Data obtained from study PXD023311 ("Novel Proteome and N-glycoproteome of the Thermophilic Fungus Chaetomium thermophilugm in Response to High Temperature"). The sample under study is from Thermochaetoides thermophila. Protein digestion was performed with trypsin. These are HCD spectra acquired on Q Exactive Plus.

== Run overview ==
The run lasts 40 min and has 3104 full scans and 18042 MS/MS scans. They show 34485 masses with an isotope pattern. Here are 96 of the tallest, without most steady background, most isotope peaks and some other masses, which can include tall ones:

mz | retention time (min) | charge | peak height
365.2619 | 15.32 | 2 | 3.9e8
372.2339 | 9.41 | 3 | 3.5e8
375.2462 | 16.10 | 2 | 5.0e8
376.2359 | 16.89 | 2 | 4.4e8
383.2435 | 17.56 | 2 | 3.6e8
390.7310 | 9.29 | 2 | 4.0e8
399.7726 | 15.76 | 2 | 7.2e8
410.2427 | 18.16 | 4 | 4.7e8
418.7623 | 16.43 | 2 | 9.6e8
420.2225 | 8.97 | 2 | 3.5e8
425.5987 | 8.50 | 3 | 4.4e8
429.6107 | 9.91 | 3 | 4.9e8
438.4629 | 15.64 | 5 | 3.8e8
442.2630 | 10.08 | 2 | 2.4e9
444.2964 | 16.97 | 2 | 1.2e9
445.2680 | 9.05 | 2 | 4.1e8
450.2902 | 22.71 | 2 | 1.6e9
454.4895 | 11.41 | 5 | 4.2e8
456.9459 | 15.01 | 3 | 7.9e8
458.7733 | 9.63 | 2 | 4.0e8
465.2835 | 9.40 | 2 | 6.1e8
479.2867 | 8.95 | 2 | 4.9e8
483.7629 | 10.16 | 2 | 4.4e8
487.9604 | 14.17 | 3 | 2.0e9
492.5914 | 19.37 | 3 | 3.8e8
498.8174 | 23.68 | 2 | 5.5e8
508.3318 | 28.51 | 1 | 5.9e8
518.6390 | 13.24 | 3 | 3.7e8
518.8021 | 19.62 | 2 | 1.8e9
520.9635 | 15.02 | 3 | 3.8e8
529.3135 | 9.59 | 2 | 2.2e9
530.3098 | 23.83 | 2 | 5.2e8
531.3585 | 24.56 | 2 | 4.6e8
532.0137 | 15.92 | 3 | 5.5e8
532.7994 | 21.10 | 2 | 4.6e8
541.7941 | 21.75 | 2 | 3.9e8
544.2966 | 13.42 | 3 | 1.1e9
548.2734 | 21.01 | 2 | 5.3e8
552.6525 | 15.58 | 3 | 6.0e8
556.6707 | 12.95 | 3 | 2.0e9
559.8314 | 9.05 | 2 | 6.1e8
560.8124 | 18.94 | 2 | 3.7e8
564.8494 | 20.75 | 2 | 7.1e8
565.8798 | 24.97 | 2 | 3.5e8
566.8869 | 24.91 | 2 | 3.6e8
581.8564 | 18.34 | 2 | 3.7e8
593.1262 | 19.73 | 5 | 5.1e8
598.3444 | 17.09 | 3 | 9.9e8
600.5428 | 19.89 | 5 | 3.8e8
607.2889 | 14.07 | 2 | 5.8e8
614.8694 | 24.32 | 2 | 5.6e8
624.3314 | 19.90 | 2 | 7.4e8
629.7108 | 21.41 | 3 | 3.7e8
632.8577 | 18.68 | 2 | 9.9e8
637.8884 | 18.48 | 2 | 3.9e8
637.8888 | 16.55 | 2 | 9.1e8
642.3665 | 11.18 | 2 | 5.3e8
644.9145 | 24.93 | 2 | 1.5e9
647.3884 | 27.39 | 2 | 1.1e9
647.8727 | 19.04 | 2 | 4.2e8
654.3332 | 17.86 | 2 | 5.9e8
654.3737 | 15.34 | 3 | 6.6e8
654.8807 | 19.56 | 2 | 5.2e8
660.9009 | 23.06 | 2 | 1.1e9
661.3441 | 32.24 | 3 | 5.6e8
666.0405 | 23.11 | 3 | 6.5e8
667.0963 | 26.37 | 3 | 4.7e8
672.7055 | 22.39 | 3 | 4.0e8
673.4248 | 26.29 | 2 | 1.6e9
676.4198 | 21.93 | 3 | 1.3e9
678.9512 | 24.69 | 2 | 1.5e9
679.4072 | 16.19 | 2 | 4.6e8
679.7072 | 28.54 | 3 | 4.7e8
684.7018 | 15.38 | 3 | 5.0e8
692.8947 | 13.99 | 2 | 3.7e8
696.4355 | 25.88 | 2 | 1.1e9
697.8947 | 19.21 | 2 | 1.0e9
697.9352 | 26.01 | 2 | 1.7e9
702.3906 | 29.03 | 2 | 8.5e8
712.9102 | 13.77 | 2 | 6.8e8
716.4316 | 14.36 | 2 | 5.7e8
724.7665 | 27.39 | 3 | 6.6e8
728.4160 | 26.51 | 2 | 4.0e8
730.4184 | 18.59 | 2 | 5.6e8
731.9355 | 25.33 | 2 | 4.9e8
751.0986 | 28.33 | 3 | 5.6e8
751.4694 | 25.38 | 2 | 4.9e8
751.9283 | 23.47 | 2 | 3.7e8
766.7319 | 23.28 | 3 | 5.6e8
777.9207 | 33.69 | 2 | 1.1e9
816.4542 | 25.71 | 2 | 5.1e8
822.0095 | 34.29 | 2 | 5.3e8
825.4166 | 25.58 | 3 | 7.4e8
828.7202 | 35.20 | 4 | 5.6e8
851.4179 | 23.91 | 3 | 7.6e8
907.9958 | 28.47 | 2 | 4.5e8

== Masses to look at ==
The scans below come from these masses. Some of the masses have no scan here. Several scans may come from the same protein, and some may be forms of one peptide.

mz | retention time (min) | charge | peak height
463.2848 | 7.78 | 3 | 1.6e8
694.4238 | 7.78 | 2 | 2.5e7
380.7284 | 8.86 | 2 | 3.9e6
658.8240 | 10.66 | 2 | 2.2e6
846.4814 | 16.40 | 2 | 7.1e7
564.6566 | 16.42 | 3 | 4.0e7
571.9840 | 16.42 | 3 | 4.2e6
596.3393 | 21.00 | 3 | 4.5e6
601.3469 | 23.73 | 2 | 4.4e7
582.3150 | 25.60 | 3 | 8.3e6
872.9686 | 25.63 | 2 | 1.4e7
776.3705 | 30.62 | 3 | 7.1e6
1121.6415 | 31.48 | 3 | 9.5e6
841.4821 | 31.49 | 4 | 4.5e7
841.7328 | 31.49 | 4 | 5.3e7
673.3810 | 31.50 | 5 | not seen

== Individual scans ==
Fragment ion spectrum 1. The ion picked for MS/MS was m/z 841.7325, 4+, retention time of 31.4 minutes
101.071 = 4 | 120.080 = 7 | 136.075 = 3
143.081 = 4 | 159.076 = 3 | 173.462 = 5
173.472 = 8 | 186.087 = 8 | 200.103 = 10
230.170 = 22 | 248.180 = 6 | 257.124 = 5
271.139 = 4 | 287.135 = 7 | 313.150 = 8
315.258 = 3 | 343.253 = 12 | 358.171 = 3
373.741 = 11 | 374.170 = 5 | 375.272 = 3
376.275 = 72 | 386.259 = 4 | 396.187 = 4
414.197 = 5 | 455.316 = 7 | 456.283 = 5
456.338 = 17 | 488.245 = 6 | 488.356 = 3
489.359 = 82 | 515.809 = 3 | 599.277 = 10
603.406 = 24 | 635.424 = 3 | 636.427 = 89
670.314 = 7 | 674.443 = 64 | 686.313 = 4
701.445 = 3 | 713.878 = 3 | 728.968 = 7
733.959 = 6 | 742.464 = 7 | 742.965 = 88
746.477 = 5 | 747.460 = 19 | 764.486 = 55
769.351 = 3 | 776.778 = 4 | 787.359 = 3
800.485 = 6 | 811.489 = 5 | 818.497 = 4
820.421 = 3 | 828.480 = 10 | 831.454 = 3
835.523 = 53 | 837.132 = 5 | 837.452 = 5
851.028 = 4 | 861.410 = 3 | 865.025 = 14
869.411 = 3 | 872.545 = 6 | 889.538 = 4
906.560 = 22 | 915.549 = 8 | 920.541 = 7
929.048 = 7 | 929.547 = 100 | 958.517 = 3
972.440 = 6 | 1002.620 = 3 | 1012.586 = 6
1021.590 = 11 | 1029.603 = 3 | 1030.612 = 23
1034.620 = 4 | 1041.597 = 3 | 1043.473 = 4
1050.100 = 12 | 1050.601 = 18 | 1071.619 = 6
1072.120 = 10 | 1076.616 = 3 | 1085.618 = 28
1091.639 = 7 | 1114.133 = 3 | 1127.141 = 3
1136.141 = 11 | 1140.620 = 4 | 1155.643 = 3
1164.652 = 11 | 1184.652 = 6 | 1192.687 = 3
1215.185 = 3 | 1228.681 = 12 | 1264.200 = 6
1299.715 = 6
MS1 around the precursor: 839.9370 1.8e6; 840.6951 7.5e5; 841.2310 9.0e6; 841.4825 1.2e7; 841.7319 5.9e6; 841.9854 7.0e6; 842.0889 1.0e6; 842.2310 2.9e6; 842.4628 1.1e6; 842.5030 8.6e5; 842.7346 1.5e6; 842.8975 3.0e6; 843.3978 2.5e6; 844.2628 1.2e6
Assigned peaks: {"376.275": "y1 +K[+229.1629]", "489.359": "y2 +L", "636.427": "y3 +F", "764.486": "y4 +Q", "835.523": "y5 +A", "906.560": "y6 +A", "1034.620": "y7 +Q", "1091.639": "y8 +G", "1192.687": "y9 +T", "343.253": "b1 +[+229.1629]-L", "456.338": "b2 +I", "603.406": "b3 +F", "674.443": "b4 +A", "872.545": "b6 +PT", "1030.612": "b8 +GT", "742.965": "b10^2 +PK[+229.1629]", "865.025": "b12^2 +PF", "1021.590": "b15^2 +EPS", "1050.100": "b16^2 +G", "1085.618": "b17^2 +A", "1136.141": "b18^2 +T", "1164.652": "b19^2 +G", "1228.681": "b20^2 +Q", "1264.200": "b21^2 +A", "1299.715": "b22^2 +A", "746.477": "y4-18", "747.460": "y4-17", "818.497": "y5-17", "889.538": "y6-17", "733.959": "b10-18^2", "920.541": "b13-18^2", "1076.616": "b17-18^2", "1127.141": "b18-18^2", "1155.643": "b19-18^2", "315.258": "a1", "1002.620": "a8", "143.081": "internal-AA", "159.076": "internal-TG", "186.087": "internal-GQ", "200.103": "internal-QA", "257.124": "internal-GQA", "271.139": "internal-QAA", "287.135": "internal-TGQ", "313.150": "internal-PSGA", "358.171": "internal-ATGQ", "374.170": "internal-PFE", "414.197": "internal-PSGAT", "455.316": "internal-PK[+229.1629]", "811.489": "internal-PTGTPK[+229.1629]", "828.480": "internal-PK[+229.1629]PFE", "101.071": "imm Q", "120.080": "imm F", "230.170": "cleaved tag", "1050.601": "b16^2+i"}
Top hit: [+229.1629]-LIFAPTGTPK[+229.1629]PFEPSGATGQAAQFLK[+229.1629] via the M+2 peak
ID confidence: 99%

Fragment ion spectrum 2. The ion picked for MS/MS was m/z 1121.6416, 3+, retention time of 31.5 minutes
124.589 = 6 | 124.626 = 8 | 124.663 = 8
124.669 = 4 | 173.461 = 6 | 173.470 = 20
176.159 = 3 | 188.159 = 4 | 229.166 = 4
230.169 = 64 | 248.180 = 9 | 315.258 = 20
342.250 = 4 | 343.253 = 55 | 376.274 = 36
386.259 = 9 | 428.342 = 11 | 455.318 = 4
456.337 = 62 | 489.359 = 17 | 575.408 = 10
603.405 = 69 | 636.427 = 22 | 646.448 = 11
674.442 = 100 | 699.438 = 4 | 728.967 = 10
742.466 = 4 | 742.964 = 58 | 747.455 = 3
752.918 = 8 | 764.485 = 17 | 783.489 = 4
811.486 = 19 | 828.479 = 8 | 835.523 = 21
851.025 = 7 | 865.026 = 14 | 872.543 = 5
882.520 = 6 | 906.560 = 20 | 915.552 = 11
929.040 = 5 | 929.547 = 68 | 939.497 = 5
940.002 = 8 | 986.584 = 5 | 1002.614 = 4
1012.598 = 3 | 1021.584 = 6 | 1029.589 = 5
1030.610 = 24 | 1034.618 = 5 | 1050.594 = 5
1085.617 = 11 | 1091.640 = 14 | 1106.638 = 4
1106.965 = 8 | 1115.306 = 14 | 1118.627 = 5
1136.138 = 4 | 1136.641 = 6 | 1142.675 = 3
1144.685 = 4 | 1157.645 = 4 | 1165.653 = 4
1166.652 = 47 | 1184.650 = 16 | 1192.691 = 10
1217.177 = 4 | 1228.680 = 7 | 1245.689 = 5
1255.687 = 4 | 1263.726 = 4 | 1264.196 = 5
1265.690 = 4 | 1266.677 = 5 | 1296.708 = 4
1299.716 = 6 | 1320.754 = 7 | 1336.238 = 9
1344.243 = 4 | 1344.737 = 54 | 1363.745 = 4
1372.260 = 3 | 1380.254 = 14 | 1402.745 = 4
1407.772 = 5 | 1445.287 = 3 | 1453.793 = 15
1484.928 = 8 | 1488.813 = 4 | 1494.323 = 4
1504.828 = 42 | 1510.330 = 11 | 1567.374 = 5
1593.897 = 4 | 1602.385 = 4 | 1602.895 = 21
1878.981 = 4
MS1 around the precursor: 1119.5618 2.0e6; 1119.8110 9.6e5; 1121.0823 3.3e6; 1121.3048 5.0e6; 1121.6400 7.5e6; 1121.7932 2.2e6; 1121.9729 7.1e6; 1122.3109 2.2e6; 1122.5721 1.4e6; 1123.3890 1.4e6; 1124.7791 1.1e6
Assigned peaks: {"376.274": "y1 +K[+229.1629]", "489.359": "y2 +L", "636.427": "y3 +F", "764.485": "y4 +Q", "835.523": "y5 +A", "906.560": "y6 +A", "1034.618": "y7 +Q", "1091.640": "y8 +G", "1192.691": "y9 +T", "1263.726": "y10 +A", "1320.754": "y11 +G", "1407.772": "y12 +S", "1504.828": "y13 +P", "752.918": "y13^2", "939.497": "y16^2 +PFE", "1166.652": "y18^2 +PK[+229.1629]", "1217.177": "y19^2 +T", "1245.689": "y20^2 +G", "1344.737": "y22^2 +PT", "1380.254": "y23^2 +A", "1453.793": "y24^2 +F", "1510.330": "y25^2 +I", "343.253": "b1 +[+229.1629]-L", "456.337": "b2 +I", "603.405": "b3 +F", "674.442": "b4 +A", "872.543": "b6 +PT", "1030.610": "b8 +GT", "1484.928": "b10 +PK[+229.1629]", "742.964": "b10^2", "865.026": "b12^2 +PF", "929.547": "b13^2 +E", "1021.584": "b15^2 +PS", "1085.617": "b17^2 +GA", "1136.138": "b18^2 +T", "1228.680": "b20^2 +GQ", "1264.196": "b21^2 +A", "1299.716": "b22^2 +A", "1363.745": "b23^2 +Q", "747.455": "y4-17", "1157.645": "y18-18^2", "1445.287": "y24-17^2", "1012.598": "b8-18", "1255.687": "b21-17^2", "315.258": "a1", "428.342": "a2", "575.408": "a3", "646.448": "a4", "1002.614": "a8", "1115.306": "p-18^3", "455.318": "internal-PK[+229.1629]", "699.438": "internal-PK[+229.1629]PF", "811.486": "internal-PTGTPK[+229.1629]", "828.479": "internal-PK[+229.1629]PFE", "230.169": "cleaved tag", "940.002": "y16^2+i", "1136.641": "b18^2+i"}
Top hit: [+229.1629]-LIFAPTGTPK[+229.1629]PFEPSGATGQAAQFLK[+229.1629] via the M+1 peak
ID confidence: 99%

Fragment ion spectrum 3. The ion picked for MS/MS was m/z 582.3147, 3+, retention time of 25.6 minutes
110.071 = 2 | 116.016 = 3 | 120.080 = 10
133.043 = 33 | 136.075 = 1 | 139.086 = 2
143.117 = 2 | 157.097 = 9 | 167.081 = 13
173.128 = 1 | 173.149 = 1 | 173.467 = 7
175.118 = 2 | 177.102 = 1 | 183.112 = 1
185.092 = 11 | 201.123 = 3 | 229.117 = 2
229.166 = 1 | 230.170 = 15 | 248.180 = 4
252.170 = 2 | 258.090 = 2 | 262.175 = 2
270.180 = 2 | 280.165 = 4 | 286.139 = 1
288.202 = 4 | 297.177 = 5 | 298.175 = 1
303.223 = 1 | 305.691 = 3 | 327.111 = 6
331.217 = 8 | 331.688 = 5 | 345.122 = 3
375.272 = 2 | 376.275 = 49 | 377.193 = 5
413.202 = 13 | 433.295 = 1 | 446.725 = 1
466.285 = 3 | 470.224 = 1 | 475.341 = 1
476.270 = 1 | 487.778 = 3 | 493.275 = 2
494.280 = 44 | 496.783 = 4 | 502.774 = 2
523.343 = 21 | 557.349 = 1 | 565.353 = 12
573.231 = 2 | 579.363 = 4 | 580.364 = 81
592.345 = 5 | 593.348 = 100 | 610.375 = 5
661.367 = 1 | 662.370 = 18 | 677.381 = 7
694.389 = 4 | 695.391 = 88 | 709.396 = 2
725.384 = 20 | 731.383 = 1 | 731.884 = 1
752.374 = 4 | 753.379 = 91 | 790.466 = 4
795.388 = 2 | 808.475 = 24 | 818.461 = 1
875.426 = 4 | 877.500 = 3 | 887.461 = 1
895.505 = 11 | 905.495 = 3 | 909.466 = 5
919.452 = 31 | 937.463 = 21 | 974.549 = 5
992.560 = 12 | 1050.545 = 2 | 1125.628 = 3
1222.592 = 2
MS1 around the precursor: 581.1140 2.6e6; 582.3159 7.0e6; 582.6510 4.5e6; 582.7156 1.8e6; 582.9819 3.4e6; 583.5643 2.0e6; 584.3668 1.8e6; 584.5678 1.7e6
Assigned peaks: {"376.275": "y1 +K[+229.1629]", "523.343": "y2 +F", "262.175": "y2^2", "580.364": "y3 +G", "695.391": "y4 +D", "808.475": "y5 +L", "895.505": "y6 +S", "992.560": "y7 +P", "496.783": "y7^2", "331.217": "b1 +[+229.1629]-T", "494.280": "b2 +Y", "593.348": "b3 +V", "753.379": "b4 +C[+57.0215]", "937.463": "b6 +PS", "1050.545": "b7 +L", "1222.592": "b9 +DG", "677.381": "y4-18", "790.466": "y5-18", "877.500": "y6-18", "974.549": "y7-18", "487.778": "y7-18^2", "476.270": "b2-18", "919.452": "b6-18", "303.223": "a1", "466.285": "a2", "565.353": "a3", "725.384": "a4", "909.466": "a6", "157.097": "internal-PS-28", "167.081": "internal-PS-18", "173.128": "internal-SL-28", "183.112": "internal-SL-18", "185.092": "internal-PS", "201.123": "internal-SL", "229.117": "internal-LD", "258.090": "internal-C[+57.0215]P", "280.165": "internal-PSL-18", "286.139": "internal-LDG", "298.175": "internal-PSL", "327.111": "internal-C[+57.0215]PS-18", "345.122": "internal-C[+57.0215]PS", "413.202": "internal-PSLD", "470.224": "internal-PSLDG", "120.080": "imm F", "133.043": "imm C(cam)", "136.075": "imm Y", "230.170": "cleaved tag"}
Top hit: [+229.1629]-TYVC[+57.0215]PSLDGFK[+229.1629]
ID confidence: 99%

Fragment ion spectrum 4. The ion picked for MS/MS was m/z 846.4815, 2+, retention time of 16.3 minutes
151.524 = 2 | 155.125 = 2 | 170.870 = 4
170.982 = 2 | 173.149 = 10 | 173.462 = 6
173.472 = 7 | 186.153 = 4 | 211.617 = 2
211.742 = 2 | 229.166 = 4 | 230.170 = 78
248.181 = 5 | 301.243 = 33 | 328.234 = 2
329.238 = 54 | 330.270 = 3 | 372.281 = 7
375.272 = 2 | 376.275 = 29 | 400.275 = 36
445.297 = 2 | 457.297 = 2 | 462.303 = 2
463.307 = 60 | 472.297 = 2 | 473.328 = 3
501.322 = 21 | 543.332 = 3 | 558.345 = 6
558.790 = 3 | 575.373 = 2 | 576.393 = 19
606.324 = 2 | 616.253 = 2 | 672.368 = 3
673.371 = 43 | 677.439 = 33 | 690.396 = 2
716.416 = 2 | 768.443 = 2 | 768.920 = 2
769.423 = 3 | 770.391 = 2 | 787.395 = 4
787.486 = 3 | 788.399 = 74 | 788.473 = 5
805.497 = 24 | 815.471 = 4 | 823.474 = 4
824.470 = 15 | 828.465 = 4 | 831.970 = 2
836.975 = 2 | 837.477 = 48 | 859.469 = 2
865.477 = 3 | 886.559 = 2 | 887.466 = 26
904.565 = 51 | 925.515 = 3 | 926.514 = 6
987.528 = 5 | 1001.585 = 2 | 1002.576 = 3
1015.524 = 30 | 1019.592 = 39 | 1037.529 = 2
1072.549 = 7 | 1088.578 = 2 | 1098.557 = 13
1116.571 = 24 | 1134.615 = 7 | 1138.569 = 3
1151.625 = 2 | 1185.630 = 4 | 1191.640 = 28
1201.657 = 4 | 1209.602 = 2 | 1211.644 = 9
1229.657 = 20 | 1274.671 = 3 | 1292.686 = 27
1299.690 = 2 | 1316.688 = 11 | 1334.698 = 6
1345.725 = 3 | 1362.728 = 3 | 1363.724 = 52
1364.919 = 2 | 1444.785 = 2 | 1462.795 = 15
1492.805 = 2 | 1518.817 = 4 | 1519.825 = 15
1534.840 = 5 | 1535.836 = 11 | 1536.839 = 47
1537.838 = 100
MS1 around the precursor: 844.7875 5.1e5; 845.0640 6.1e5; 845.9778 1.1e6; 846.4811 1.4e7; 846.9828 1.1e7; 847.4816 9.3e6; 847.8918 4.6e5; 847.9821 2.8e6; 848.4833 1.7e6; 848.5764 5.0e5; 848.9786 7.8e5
Assigned peaks: {"376.275": "y1 +K[+229.1629]", "463.307": "y2 +S", "576.393": "y3 +I", "677.439": "y4 +T", "805.497": "y5 +Q", "904.565": "y6 +V", "1019.592": "y7 +D", "1134.615": "y8 +D", "1191.640": "y9 +G", "1292.686": "y10 +T", "1363.724": "y11 +A", "329.238": "b1 +[+229.1629]-V", "400.275": "b2 +A", "501.322": "b3 +T", "558.345": "b4 +G", "673.371": "b5 +D", "788.399": "b6 +D", "887.466": "b7 +V", "1015.524": "b8 +Q", "1116.571": "b9 +T", "1229.657": "b10 +I", "1316.688": "b11 +S", "445.297": "y2-18", "787.486": "y5-18", "788.473": "y5-17", "886.559": "y6-18", "1001.585": "y7-18", "1274.671": "y10-18", "1345.725": "y11-18", "770.391": "b6-18", "1098.557": "b9-18", "1211.644": "b10-18", "301.243": "a1", "372.281": "a2", "473.328": "a3", "859.469": "a7", "987.528": "a8", "1088.578": "a9", "1201.657": "a10", "837.477": "p-18^2", "230.170": "cleaved tag"}
Top hit: [+229.1629]-VATGDDVQTISK[+229.1629]
ID confidence: 99%
Another precursor seems to contribute: [+229.1629]-LEAPQPPPSGDK[+229.1629] (2+), giving b2 472.297, b3 543.332, b5 768.443, y7 926.514, y9 1151.625

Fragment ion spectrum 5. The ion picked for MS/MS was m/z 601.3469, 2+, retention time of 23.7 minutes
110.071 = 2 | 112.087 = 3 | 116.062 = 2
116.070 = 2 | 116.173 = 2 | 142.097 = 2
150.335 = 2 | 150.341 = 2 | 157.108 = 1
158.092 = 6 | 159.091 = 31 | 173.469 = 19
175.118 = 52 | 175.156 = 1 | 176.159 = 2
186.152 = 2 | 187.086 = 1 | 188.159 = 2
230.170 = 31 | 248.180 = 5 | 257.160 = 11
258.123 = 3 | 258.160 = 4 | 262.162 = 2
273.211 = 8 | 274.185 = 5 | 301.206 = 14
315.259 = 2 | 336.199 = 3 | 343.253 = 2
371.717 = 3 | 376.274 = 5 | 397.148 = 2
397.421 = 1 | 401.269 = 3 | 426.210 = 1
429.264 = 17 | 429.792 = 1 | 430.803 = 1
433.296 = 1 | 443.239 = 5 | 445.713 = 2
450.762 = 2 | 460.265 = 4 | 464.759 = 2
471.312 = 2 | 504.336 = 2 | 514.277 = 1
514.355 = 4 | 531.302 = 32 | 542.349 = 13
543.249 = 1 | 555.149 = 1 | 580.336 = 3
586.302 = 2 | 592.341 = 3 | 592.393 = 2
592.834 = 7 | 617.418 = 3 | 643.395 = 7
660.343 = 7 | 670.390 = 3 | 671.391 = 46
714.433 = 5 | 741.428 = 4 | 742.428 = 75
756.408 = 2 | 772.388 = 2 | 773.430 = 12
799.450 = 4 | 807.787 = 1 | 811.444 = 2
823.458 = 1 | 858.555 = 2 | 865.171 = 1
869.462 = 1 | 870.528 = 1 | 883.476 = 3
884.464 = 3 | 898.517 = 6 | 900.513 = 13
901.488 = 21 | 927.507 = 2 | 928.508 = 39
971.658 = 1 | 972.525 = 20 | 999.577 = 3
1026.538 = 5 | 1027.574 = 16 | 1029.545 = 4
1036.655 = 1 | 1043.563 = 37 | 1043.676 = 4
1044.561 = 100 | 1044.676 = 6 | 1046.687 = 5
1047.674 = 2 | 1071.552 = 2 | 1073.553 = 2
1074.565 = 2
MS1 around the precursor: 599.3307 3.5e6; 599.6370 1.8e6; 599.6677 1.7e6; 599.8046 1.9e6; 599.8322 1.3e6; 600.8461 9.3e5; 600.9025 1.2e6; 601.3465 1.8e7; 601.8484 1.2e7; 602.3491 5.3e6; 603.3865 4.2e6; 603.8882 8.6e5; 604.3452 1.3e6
Assigned peaks: {"175.118": "y1 +R", "274.185": "y2 +V", "460.265": "y3 +W", "531.302": "y4 +A", "660.343": "y5 +E", "773.430": "y6 +L", "901.488": "y7 +Q", "301.206": "b1 +[+229.1629]-A", "429.264": "b2 +Q", "542.349": "b3 +L", "671.391": "b4 +E", "742.428": "b5 +A", "928.508": "b6 +W", "1027.574": "b7 +V", "157.108": "y1-18", "158.092": "y1-17", "257.160": "y2-17", "443.239": "y3-17", "514.277": "y4-17", "756.408": "y6-17", "883.476": "y7-18", "884.464": "y7-17", "273.211": "a1", "401.269": "a2", "514.355": "a3", "643.395": "a4", "714.433": "a5", "900.513": "a6", "999.577": "a7", "592.341": "p-18^2", "592.834": "p-17^2", "258.123": "internal-AW", "112.087": "imm R-17", "159.091": "imm W", "230.170": "cleaved tag"}
Top hit: [+229.1629]-AQLEAWVR
ID confidence: 99%

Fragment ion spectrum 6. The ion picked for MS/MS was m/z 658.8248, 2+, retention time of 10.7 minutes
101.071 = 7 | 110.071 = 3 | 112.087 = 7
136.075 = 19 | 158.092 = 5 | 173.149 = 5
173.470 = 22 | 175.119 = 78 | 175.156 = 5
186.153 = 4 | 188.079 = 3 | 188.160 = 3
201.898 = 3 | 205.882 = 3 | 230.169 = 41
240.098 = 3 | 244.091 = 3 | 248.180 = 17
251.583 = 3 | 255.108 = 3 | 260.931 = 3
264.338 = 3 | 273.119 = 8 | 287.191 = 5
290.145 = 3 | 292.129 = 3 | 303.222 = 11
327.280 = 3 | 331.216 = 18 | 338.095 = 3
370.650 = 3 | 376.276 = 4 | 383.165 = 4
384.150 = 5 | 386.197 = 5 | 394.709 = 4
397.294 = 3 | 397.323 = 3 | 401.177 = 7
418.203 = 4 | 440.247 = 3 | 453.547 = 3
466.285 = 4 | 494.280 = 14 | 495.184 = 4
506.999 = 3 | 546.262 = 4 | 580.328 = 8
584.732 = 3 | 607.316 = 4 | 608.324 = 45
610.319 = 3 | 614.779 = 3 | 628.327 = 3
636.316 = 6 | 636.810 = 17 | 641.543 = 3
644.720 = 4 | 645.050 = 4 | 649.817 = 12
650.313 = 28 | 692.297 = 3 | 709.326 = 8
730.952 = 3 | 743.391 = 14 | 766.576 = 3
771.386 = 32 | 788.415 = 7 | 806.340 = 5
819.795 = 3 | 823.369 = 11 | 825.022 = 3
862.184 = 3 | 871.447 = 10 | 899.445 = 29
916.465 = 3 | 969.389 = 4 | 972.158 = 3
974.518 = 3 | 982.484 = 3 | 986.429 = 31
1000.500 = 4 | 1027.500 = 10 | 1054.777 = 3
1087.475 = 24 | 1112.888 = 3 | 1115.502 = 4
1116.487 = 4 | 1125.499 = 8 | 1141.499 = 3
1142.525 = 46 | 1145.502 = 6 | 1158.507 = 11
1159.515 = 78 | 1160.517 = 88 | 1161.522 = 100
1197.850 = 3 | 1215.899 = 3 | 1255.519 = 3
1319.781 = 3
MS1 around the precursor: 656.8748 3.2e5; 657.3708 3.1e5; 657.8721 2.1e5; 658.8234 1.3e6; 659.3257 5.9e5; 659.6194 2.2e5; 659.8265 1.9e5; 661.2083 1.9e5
Assigned peaks: {"175.119": "y1 +R", "290.145": "y2 +D", "418.203": "y3 +Q", "546.262": "y4 +Q", "709.326": "y5 +Y", "823.369": "y6 +N", "986.429": "y7 +Y", "331.216": "b1 +[+229.1629]-T", "494.280": "b2 +Y", "608.324": "b3 +N", "771.386": "b4 +Y", "899.445": "b5 +Q", "1027.500": "b6 +Q", "1142.525": "b7 +D", "158.092": "y1-17", "273.119": "y2-17", "401.177": "y3-17", "692.297": "y5-17", "806.340": "y6-17", "1125.499": "b7-17", "303.222": "a1", "466.285": "a2", "580.328": "a3", "743.391": "a4", "871.447": "a5", "649.817": "p-18^2", "650.313": "p-17^2", "244.091": "internal-QD", "292.129": "internal-YQ", "101.071": "imm Q", "112.087": "imm R-17", "136.075": "imm Y", "230.169": "cleaved tag"}
Top hit: [+229.1629]-TYNYQQDR
ID confidence: 99%

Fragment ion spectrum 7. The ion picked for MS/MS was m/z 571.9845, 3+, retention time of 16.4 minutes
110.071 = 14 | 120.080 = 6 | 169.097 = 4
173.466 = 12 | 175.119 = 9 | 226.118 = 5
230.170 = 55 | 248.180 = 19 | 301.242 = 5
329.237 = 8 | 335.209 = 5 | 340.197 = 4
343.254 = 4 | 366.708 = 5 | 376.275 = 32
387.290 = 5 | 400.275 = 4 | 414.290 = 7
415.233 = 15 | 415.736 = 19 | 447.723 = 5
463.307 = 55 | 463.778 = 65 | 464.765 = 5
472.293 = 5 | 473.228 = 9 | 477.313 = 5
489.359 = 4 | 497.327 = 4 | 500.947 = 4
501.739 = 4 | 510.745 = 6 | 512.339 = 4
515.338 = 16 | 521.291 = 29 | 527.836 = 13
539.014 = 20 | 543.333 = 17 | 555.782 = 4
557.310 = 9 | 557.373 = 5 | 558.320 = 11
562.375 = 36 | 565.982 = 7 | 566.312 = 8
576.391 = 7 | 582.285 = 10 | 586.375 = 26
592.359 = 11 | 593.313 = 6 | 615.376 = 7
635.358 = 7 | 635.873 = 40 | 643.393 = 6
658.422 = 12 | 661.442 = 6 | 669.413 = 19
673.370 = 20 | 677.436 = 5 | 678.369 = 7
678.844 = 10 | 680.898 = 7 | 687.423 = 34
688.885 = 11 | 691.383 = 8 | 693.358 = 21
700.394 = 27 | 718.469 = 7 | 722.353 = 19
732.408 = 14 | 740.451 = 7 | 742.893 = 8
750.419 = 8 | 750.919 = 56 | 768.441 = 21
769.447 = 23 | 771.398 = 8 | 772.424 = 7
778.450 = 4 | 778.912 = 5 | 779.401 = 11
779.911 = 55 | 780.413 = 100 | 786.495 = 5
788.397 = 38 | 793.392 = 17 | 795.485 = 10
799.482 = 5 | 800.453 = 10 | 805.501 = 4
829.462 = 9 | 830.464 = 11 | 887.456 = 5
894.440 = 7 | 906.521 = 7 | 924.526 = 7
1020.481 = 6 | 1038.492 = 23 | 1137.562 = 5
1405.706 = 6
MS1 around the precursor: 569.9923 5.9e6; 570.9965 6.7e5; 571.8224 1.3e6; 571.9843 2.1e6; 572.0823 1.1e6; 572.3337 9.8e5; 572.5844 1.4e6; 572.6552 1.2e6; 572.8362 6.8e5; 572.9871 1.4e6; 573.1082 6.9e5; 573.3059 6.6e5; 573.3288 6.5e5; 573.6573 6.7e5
Assigned peaks: no assignments
Top hit: not identified

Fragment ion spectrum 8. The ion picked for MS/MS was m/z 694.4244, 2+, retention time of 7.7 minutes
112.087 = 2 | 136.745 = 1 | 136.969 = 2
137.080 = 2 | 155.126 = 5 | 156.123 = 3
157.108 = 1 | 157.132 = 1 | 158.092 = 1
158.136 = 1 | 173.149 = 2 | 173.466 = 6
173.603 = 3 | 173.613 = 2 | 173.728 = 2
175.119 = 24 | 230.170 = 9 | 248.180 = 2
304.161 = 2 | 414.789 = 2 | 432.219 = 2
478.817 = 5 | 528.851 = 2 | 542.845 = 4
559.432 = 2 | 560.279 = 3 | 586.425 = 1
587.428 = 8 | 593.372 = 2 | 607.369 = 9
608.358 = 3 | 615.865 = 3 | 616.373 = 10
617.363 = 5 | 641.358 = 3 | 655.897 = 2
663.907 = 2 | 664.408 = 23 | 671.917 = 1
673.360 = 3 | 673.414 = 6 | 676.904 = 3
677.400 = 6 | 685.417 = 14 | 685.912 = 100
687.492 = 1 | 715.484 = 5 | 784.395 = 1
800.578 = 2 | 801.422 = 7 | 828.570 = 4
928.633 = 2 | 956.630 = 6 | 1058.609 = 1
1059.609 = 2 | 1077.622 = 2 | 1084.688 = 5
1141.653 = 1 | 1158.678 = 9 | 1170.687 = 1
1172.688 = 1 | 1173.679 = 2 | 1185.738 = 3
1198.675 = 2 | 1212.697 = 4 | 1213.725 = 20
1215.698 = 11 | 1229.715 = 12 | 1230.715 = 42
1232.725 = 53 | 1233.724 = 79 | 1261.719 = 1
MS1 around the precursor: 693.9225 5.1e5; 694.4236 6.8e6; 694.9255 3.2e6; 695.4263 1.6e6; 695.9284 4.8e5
Assigned peaks: {"175.119": "y1 +R", "304.161": "y2 +E", "432.219": "y3 +Q", "560.279": "y4 +Q", "673.360": "y5 +L", "801.422": "y6 +Q", "587.428": "b1 +[+229.1629]-K[+229.1629]", "715.484": "b2 +Q", "828.570": "b3 +L", "956.630": "b4 +Q", "478.817": "b4^2", "1084.688": "b5 +Q", "542.845": "b5^2", "1213.725": "b6 +E", "607.369": "b6^2", "157.108": "y1-18", "158.092": "y1-17", "784.395": "y6-17", "559.432": "a1", "687.492": "a2", "800.578": "a3", "928.633": "a4", "1185.738": "a6", "685.417": "p-18^2", "685.912": "p-17^2", "112.087": "imm R-17", "230.170": "cleaved tag"}
Top hit: [+229.1629]-K[+229.1629]QLQQER
ID confidence: 99%

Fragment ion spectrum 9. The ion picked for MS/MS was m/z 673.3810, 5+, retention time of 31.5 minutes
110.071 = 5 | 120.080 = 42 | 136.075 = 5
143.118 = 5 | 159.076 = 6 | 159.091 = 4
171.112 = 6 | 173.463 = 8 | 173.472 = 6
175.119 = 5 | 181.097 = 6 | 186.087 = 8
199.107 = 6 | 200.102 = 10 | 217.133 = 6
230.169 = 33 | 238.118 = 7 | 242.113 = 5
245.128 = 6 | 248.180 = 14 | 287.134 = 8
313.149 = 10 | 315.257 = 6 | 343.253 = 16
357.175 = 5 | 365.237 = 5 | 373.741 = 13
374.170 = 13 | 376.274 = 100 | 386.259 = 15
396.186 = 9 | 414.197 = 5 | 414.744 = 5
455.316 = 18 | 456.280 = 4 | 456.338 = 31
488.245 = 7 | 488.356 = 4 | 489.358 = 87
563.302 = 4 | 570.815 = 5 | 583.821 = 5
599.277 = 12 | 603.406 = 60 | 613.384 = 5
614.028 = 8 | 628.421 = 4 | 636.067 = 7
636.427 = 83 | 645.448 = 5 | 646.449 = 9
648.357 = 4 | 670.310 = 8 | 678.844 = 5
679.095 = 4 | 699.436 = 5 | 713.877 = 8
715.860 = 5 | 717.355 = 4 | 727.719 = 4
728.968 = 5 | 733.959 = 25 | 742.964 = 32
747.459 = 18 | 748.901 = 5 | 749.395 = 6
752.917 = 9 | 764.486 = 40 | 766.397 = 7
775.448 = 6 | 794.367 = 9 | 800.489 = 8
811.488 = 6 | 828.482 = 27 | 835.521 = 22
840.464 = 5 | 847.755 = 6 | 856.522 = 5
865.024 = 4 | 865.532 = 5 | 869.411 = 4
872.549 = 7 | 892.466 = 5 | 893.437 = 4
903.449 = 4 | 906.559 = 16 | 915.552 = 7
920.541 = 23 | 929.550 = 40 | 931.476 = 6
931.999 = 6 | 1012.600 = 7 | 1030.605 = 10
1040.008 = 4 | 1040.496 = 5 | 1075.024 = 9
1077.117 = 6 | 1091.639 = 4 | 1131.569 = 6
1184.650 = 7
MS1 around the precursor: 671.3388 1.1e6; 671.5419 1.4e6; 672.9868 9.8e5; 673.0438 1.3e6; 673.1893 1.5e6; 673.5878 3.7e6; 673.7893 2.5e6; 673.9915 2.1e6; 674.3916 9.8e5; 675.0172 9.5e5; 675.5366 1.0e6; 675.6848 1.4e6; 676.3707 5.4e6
Assigned peaks: {"376.274": "y1 +K[+229.1629]", "489.358": "y2 +L", "636.427": "y3 +F", "764.486": "y4 +Q", "835.521": "y5 +A", "906.559": "y6 +A", "1091.639": "y8 +GQ", "752.917": "y13^2", "343.253": "b1 +[+229.1629]-L", "456.338": "b2 +I", "603.406": "b3 +F", "872.549": "b6 +APT", "1030.605": "b8 +GT", "742.964": "b10^2 +PK[+229.1629]", "865.024": "b12^2 +PF", "747.459": "y4-17", "1012.600": "b8-18", "733.959": "b10-18^2", "920.541": "b13-18^2", "315.257": "a1", "159.076": "internal-TG", "171.112": "internal-PT-28", "181.097": "internal-PT-18", "186.087": "internal-GQ", "199.107": "internal-PT", "200.102": "internal-QA", "217.133": "internal-PF-28", "242.113": "internal-PSG", "245.128": "internal-PF", "287.134": "internal-TGQ", "313.149": "internal-PSGA", "357.175": "internal-PTGT", "374.170": "internal-PFE", "414.197": "internal-PSGAT", "455.316": "internal-PK[+229.1629]", "613.384": "internal-GTPK[+229.1629]", "699.436": "internal-PK[+229.1629]PF", "811.488": "internal-PTGTPK[+229.1629]", "828.482": "internal-PK[+229.1629]PFE", "120.080": "imm F", "230.169": "cleaved tag", "865.532": "b12^2+i"}
Top hit: [+229.1629]-LIFAPTGTPK[+229.1629]PFEPSGATGQAAQFLK[+229.1629] via the M+1 peak
ID confidence: 85%

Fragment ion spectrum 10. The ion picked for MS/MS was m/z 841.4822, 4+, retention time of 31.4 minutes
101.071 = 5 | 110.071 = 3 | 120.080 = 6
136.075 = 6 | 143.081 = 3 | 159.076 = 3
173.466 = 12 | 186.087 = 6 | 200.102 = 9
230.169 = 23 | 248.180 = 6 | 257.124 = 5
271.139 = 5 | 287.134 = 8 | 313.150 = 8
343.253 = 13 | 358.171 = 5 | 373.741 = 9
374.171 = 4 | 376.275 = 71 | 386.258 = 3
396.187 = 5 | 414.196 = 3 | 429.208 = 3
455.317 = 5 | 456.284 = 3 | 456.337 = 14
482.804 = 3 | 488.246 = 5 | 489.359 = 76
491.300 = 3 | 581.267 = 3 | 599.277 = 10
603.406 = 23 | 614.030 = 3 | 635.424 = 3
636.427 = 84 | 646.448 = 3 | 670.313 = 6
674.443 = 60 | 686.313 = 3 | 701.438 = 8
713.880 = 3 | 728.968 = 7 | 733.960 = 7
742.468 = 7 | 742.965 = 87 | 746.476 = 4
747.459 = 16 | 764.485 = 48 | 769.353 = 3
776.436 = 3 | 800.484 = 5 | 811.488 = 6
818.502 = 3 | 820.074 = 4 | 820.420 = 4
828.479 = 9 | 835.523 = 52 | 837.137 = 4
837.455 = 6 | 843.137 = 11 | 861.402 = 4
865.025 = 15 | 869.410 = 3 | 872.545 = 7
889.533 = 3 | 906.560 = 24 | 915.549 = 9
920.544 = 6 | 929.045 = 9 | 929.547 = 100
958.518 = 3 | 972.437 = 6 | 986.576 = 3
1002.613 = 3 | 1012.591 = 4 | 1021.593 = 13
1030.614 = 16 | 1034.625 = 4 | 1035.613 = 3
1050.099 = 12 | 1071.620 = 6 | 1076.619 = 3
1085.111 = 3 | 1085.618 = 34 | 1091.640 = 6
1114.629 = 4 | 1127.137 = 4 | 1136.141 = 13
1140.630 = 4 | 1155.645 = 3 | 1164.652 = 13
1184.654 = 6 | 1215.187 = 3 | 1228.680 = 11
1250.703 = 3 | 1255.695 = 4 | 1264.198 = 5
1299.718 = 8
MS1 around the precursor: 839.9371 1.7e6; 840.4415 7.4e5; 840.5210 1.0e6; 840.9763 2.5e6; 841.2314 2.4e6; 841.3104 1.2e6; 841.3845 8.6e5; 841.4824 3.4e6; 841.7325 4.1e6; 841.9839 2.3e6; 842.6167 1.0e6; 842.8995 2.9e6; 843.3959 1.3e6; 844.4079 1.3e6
Assigned peaks: {"376.275": "y1 +K[+229.1629]", "489.359": "y2 +L", "636.427": "y3 +F", "764.485": "y4 +Q", "835.523": "y5 +A", "906.560": "y6 +A", "1034.625": "y7 +Q", "1091.640": "y8 +G", "343.253": "b1 +[+229.1629]-L", "456.337": "b2 +I", "603.406": "b3 +F", "674.443": "b4 +A", "872.545": "b6 +PT", "1030.614": "b8 +GT", "742.965": "b10^2 +PK[+229.1629]", "865.025": "b12^2 +PF", "1021.593": "b15^2 +EPS", "1050.099": "b16^2 +G", "1085.618": "b17^2 +A", "1136.141": "b18^2 +T", "1164.652": "b19^2 +G", "1228.680": "b20^2 +Q", "1264.198": "b21^2 +A", "1299.718": "b22^2 +A", "746.476": "y4-18", "747.459": "y4-17", "818.502": "y5-17", "889.533": "y6-17", "733.960": "b10-18^2", "920.544": "b13-18^2", "1076.619": "b17-18^2", "1127.137": "b18-18^2", "1155.645": "b19-18^2", "1255.695": "b21-17^2", "646.448": "a4", "1002.613": "a8", "143.081": "internal-AA", "159.076": "internal-TG", "186.087": "internal-GQ", "200.102": "internal-QA", "257.124": "internal-GQA", "271.139": "internal-QAA", "287.134": "internal-TGQ", "313.150": "internal-PSGA", "358.171": "internal-ATGQ", "374.171": "internal-PFE", "414.196": "internal-PSGAT", "455.317": "internal-PK[+229.1629]", "811.488": "internal-PTGTPK[+229.1629]", "828.479": "internal-PK[+229.1629]PFE", "101.071": "imm Q", "120.080": "imm F", "230.169": "cleaved tag"}
Top hit: [+229.1629]-LIFAPTGTPK[+229.1629]PFEPSGATGQAAQFLK[+229.1629] via the M+1 peak
ID confidence: 99%

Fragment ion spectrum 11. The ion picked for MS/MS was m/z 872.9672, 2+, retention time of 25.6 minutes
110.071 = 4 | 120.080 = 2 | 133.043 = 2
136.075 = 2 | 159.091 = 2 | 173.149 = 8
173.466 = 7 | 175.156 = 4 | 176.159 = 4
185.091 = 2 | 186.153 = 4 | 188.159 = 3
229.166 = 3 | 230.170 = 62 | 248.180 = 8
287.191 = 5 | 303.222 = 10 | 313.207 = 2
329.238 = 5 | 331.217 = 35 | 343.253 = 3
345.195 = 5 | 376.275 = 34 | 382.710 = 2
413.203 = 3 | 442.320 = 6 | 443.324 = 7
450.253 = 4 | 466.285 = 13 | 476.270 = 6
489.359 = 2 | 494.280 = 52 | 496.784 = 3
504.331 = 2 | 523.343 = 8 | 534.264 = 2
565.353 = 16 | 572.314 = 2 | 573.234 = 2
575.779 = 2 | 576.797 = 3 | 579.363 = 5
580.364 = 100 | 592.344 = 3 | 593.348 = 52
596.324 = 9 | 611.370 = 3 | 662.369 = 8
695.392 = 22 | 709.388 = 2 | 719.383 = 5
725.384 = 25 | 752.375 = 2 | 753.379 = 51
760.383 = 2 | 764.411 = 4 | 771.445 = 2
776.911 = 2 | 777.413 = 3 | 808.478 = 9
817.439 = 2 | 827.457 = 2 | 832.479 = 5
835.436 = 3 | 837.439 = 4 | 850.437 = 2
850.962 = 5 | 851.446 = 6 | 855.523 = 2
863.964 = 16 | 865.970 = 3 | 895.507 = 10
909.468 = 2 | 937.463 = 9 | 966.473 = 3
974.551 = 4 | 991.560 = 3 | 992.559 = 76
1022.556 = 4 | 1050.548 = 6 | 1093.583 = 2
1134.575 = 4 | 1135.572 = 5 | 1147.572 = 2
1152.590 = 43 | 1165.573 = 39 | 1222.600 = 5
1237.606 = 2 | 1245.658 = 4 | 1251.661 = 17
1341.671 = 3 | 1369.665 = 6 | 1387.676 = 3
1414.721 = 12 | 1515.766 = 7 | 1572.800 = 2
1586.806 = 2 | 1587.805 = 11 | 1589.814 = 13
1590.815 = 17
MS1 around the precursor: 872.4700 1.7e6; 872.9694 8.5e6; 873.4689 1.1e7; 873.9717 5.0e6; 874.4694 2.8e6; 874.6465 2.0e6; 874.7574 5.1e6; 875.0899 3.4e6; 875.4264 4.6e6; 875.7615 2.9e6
The same neutral mass as scan 3, at another charge and at about the same time. The peaks in common include that scan's y1, y2, y3, y4, y5, y6, y7 and y7^2.
Assigned peaks: {"376.275": "y1 +K[+229.1629]", "523.343": "y2 +F", "580.364": "y3 +G", "695.392": "y4 +D", "808.478": "y5 +L", "895.507": "y6 +S", "992.559": "y7 +P", "496.784": "y7^2", "1152.590": "y8 +C[+57.0215]", "576.797": "y8^2", "1251.661": "y9 +V", "1414.721": "y10 +Y", "331.217": "b1 +[+229.1629]-T", "494.280": "b2 +Y", "593.348": "b3 +V", "753.379": "b4 +C[+57.0215]", "850.437": "b5 +P", "937.463": "b6 +S", "1050.548": "b7 +L", "1165.573": "b8 +D", "1222.600": "b9 +G", "1369.665": "b10 +F", "974.551": "y7-18", "1134.575": "y8-18", "1135.572": "y8-17", "476.270": "b2-18", "1147.572": "b8-18", "303.222": "a1", "466.285": "a2", "565.353": "a3", "725.384": "a4", "909.468": "a6", "1022.556": "a7", "1341.671": "a10", "863.964": "p-18^2", "185.091": "internal-PS", "413.203": "internal-PSLD", "120.080": "imm F", "133.043": "imm C(cam)", "136.075": "imm Y", "230.170": "cleaved tag"}
Top hit: [+229.1629]-TYVC[+57.0215]PSLDGFK[+229.1629]
ID confidence: 99%

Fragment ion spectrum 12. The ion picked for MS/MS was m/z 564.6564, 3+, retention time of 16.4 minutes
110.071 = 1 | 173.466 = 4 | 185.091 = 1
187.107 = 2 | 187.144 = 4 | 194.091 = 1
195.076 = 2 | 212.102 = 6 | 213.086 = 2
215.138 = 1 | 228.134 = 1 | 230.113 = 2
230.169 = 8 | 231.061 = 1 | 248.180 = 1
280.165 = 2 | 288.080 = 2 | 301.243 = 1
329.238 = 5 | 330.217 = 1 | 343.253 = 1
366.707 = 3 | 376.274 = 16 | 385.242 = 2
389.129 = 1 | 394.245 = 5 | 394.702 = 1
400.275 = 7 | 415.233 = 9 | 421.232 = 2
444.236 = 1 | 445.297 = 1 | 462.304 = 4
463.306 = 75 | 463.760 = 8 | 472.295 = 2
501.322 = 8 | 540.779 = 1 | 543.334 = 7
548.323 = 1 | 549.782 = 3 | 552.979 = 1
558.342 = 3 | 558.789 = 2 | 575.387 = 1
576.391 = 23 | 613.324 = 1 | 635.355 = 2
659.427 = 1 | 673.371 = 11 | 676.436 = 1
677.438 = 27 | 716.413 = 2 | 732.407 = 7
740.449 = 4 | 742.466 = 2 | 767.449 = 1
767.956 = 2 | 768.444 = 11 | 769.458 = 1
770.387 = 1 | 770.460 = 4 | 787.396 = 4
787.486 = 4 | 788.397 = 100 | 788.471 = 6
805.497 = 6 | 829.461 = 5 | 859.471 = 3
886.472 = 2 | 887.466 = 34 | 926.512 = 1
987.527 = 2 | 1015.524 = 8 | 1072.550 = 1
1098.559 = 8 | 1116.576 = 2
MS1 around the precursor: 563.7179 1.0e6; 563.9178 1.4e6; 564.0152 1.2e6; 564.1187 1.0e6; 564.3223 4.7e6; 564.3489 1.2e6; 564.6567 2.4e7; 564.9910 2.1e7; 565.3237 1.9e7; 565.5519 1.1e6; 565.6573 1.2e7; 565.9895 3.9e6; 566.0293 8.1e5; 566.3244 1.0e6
The same neutral mass as scan 4, at another charge and at about the same time. Shared peaks include scan 4's b7, b8, b9, y1, y2, y3, y4 and y5.
Assigned peaks: {"376.274": "y1 +K[+229.1629]", "463.306": "y2 +S", "576.391": "y3 +I", "677.438": "y4 +T", "805.497": "y5 +Q", "329.238": "b1 +[+229.1629]-V", "400.275": "b2 +A", "501.322": "b3 +T", "558.342": "b4 +G", "673.371": "b5 +D", "788.397": "b6 +D", "887.466": "b7 +V", "1015.524": "b8 +Q", "1116.576": "b9 +T", "445.297": "y2-18", "659.427": "y4-18", "330.217": "y4-18^2", "787.486": "y5-18", "788.471": "y5-17", "394.245": "y5-18^2", "770.387": "b6-18", "1098.559": "b9-18", "301.243": "a1", "859.471": "a7", "987.527": "a8", "187.144": "internal-TI-28", "212.102": "internal-QT-18", "215.138": "internal-TI", "228.134": "internal-VQ", "230.113": "internal-QT", "231.061": "internal-DD", "288.080": "internal-GDD", "389.129": "internal-TGDD", "230.169": "cleaved tag"}
Top hit: [+229.1629]-VATGDDVQTISK[+229.1629]
ID confidence: 99%

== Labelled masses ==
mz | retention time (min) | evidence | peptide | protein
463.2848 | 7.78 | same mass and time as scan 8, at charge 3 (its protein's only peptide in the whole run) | [+229.1629]-K[+229.1629]QLQQER | 60S ribosomal protein L14-like protein (G0S1R0) (rests on one peptide)
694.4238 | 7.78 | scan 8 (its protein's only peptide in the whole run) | [+229.1629]-K[+229.1629]QLQQER | 60S ribosomal protein L14-like protein (G0S1R0) (rests on one peptide)
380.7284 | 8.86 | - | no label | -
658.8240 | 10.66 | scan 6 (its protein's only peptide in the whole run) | [+229.1629]-TYNYQQDR | Putative peptide chain release factor (G0SFE4) (rests on one peptide)
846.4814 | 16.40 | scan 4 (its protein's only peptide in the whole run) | [+229.1629]-VATGDDVQTISK[+229.1629] | Peptide transporter-like protein (G0SE47) (rests on one peptide)
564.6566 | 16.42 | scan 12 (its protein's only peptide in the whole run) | [+229.1629]-VATGDDVQTISK[+229.1629] | Peptide transporter-like protein (G0SE47) (rests on one peptide)
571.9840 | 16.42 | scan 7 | no label | -
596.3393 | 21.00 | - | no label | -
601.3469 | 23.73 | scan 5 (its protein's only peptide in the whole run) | [+229.1629]-AQLEAWVR | pyridoxal 5'-phosphate synthase (G0S578) (rests on one peptide)
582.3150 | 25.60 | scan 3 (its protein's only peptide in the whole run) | [+229.1629]-TYVC[+57.0215]PSLDGFK[+229.1629] | Putative ribosomal protein (G0S8Y3) (rests on one peptide)
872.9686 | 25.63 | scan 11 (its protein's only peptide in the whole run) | [+229.1629]-TYVC[+57.0215]PSLDGFK[+229.1629] | Putative ribosomal protein (G0S8Y3) (rests on one peptide)
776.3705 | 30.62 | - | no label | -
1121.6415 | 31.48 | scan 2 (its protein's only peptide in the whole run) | [+229.1629]-LIFAPTGTPK[+229.1629]PFEPSGATGQAAQFLK[+229.1629] via the M+1 peak | pyridoxal 5'-phosphate synthase (G0S578) (rests on one peptide)
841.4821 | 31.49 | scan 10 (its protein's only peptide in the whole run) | [+229.1629]-LIFAPTGTPK[+229.1629]PFEPSGATGQAAQFLK[+229.1629] via the M+1 peak | pyridoxal 5'-phosphate synthase (G0S578) (rests on one peptide)
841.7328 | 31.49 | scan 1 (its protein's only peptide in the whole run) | [+229.1629]-LIFAPTGTPK[+229.1629]PFEPSGATGQAAQFLK[+229.1629] via the M+2 peak | pyridoxal 5'-phosphate synthase (G0S578) (rests on one peptide)
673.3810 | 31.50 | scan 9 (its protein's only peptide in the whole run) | [+229.1629]-LIFAPTGTPK[+229.1629]PFEPSGATGQAAQFLK[+229.1629] via the M+1 peak | pyridoxal 5'-phosphate synthase (G0S578) (rests on one peptide)

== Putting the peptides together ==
- Scans 1, 2, 5, 9 and 10: 2 peptides of pyridoxal 5'-phosphate synthase (CTHT_0032540, G0S578, Chaetomium thermophilum). These scans cover residues 12-37 and 198-205 of its 268 residues.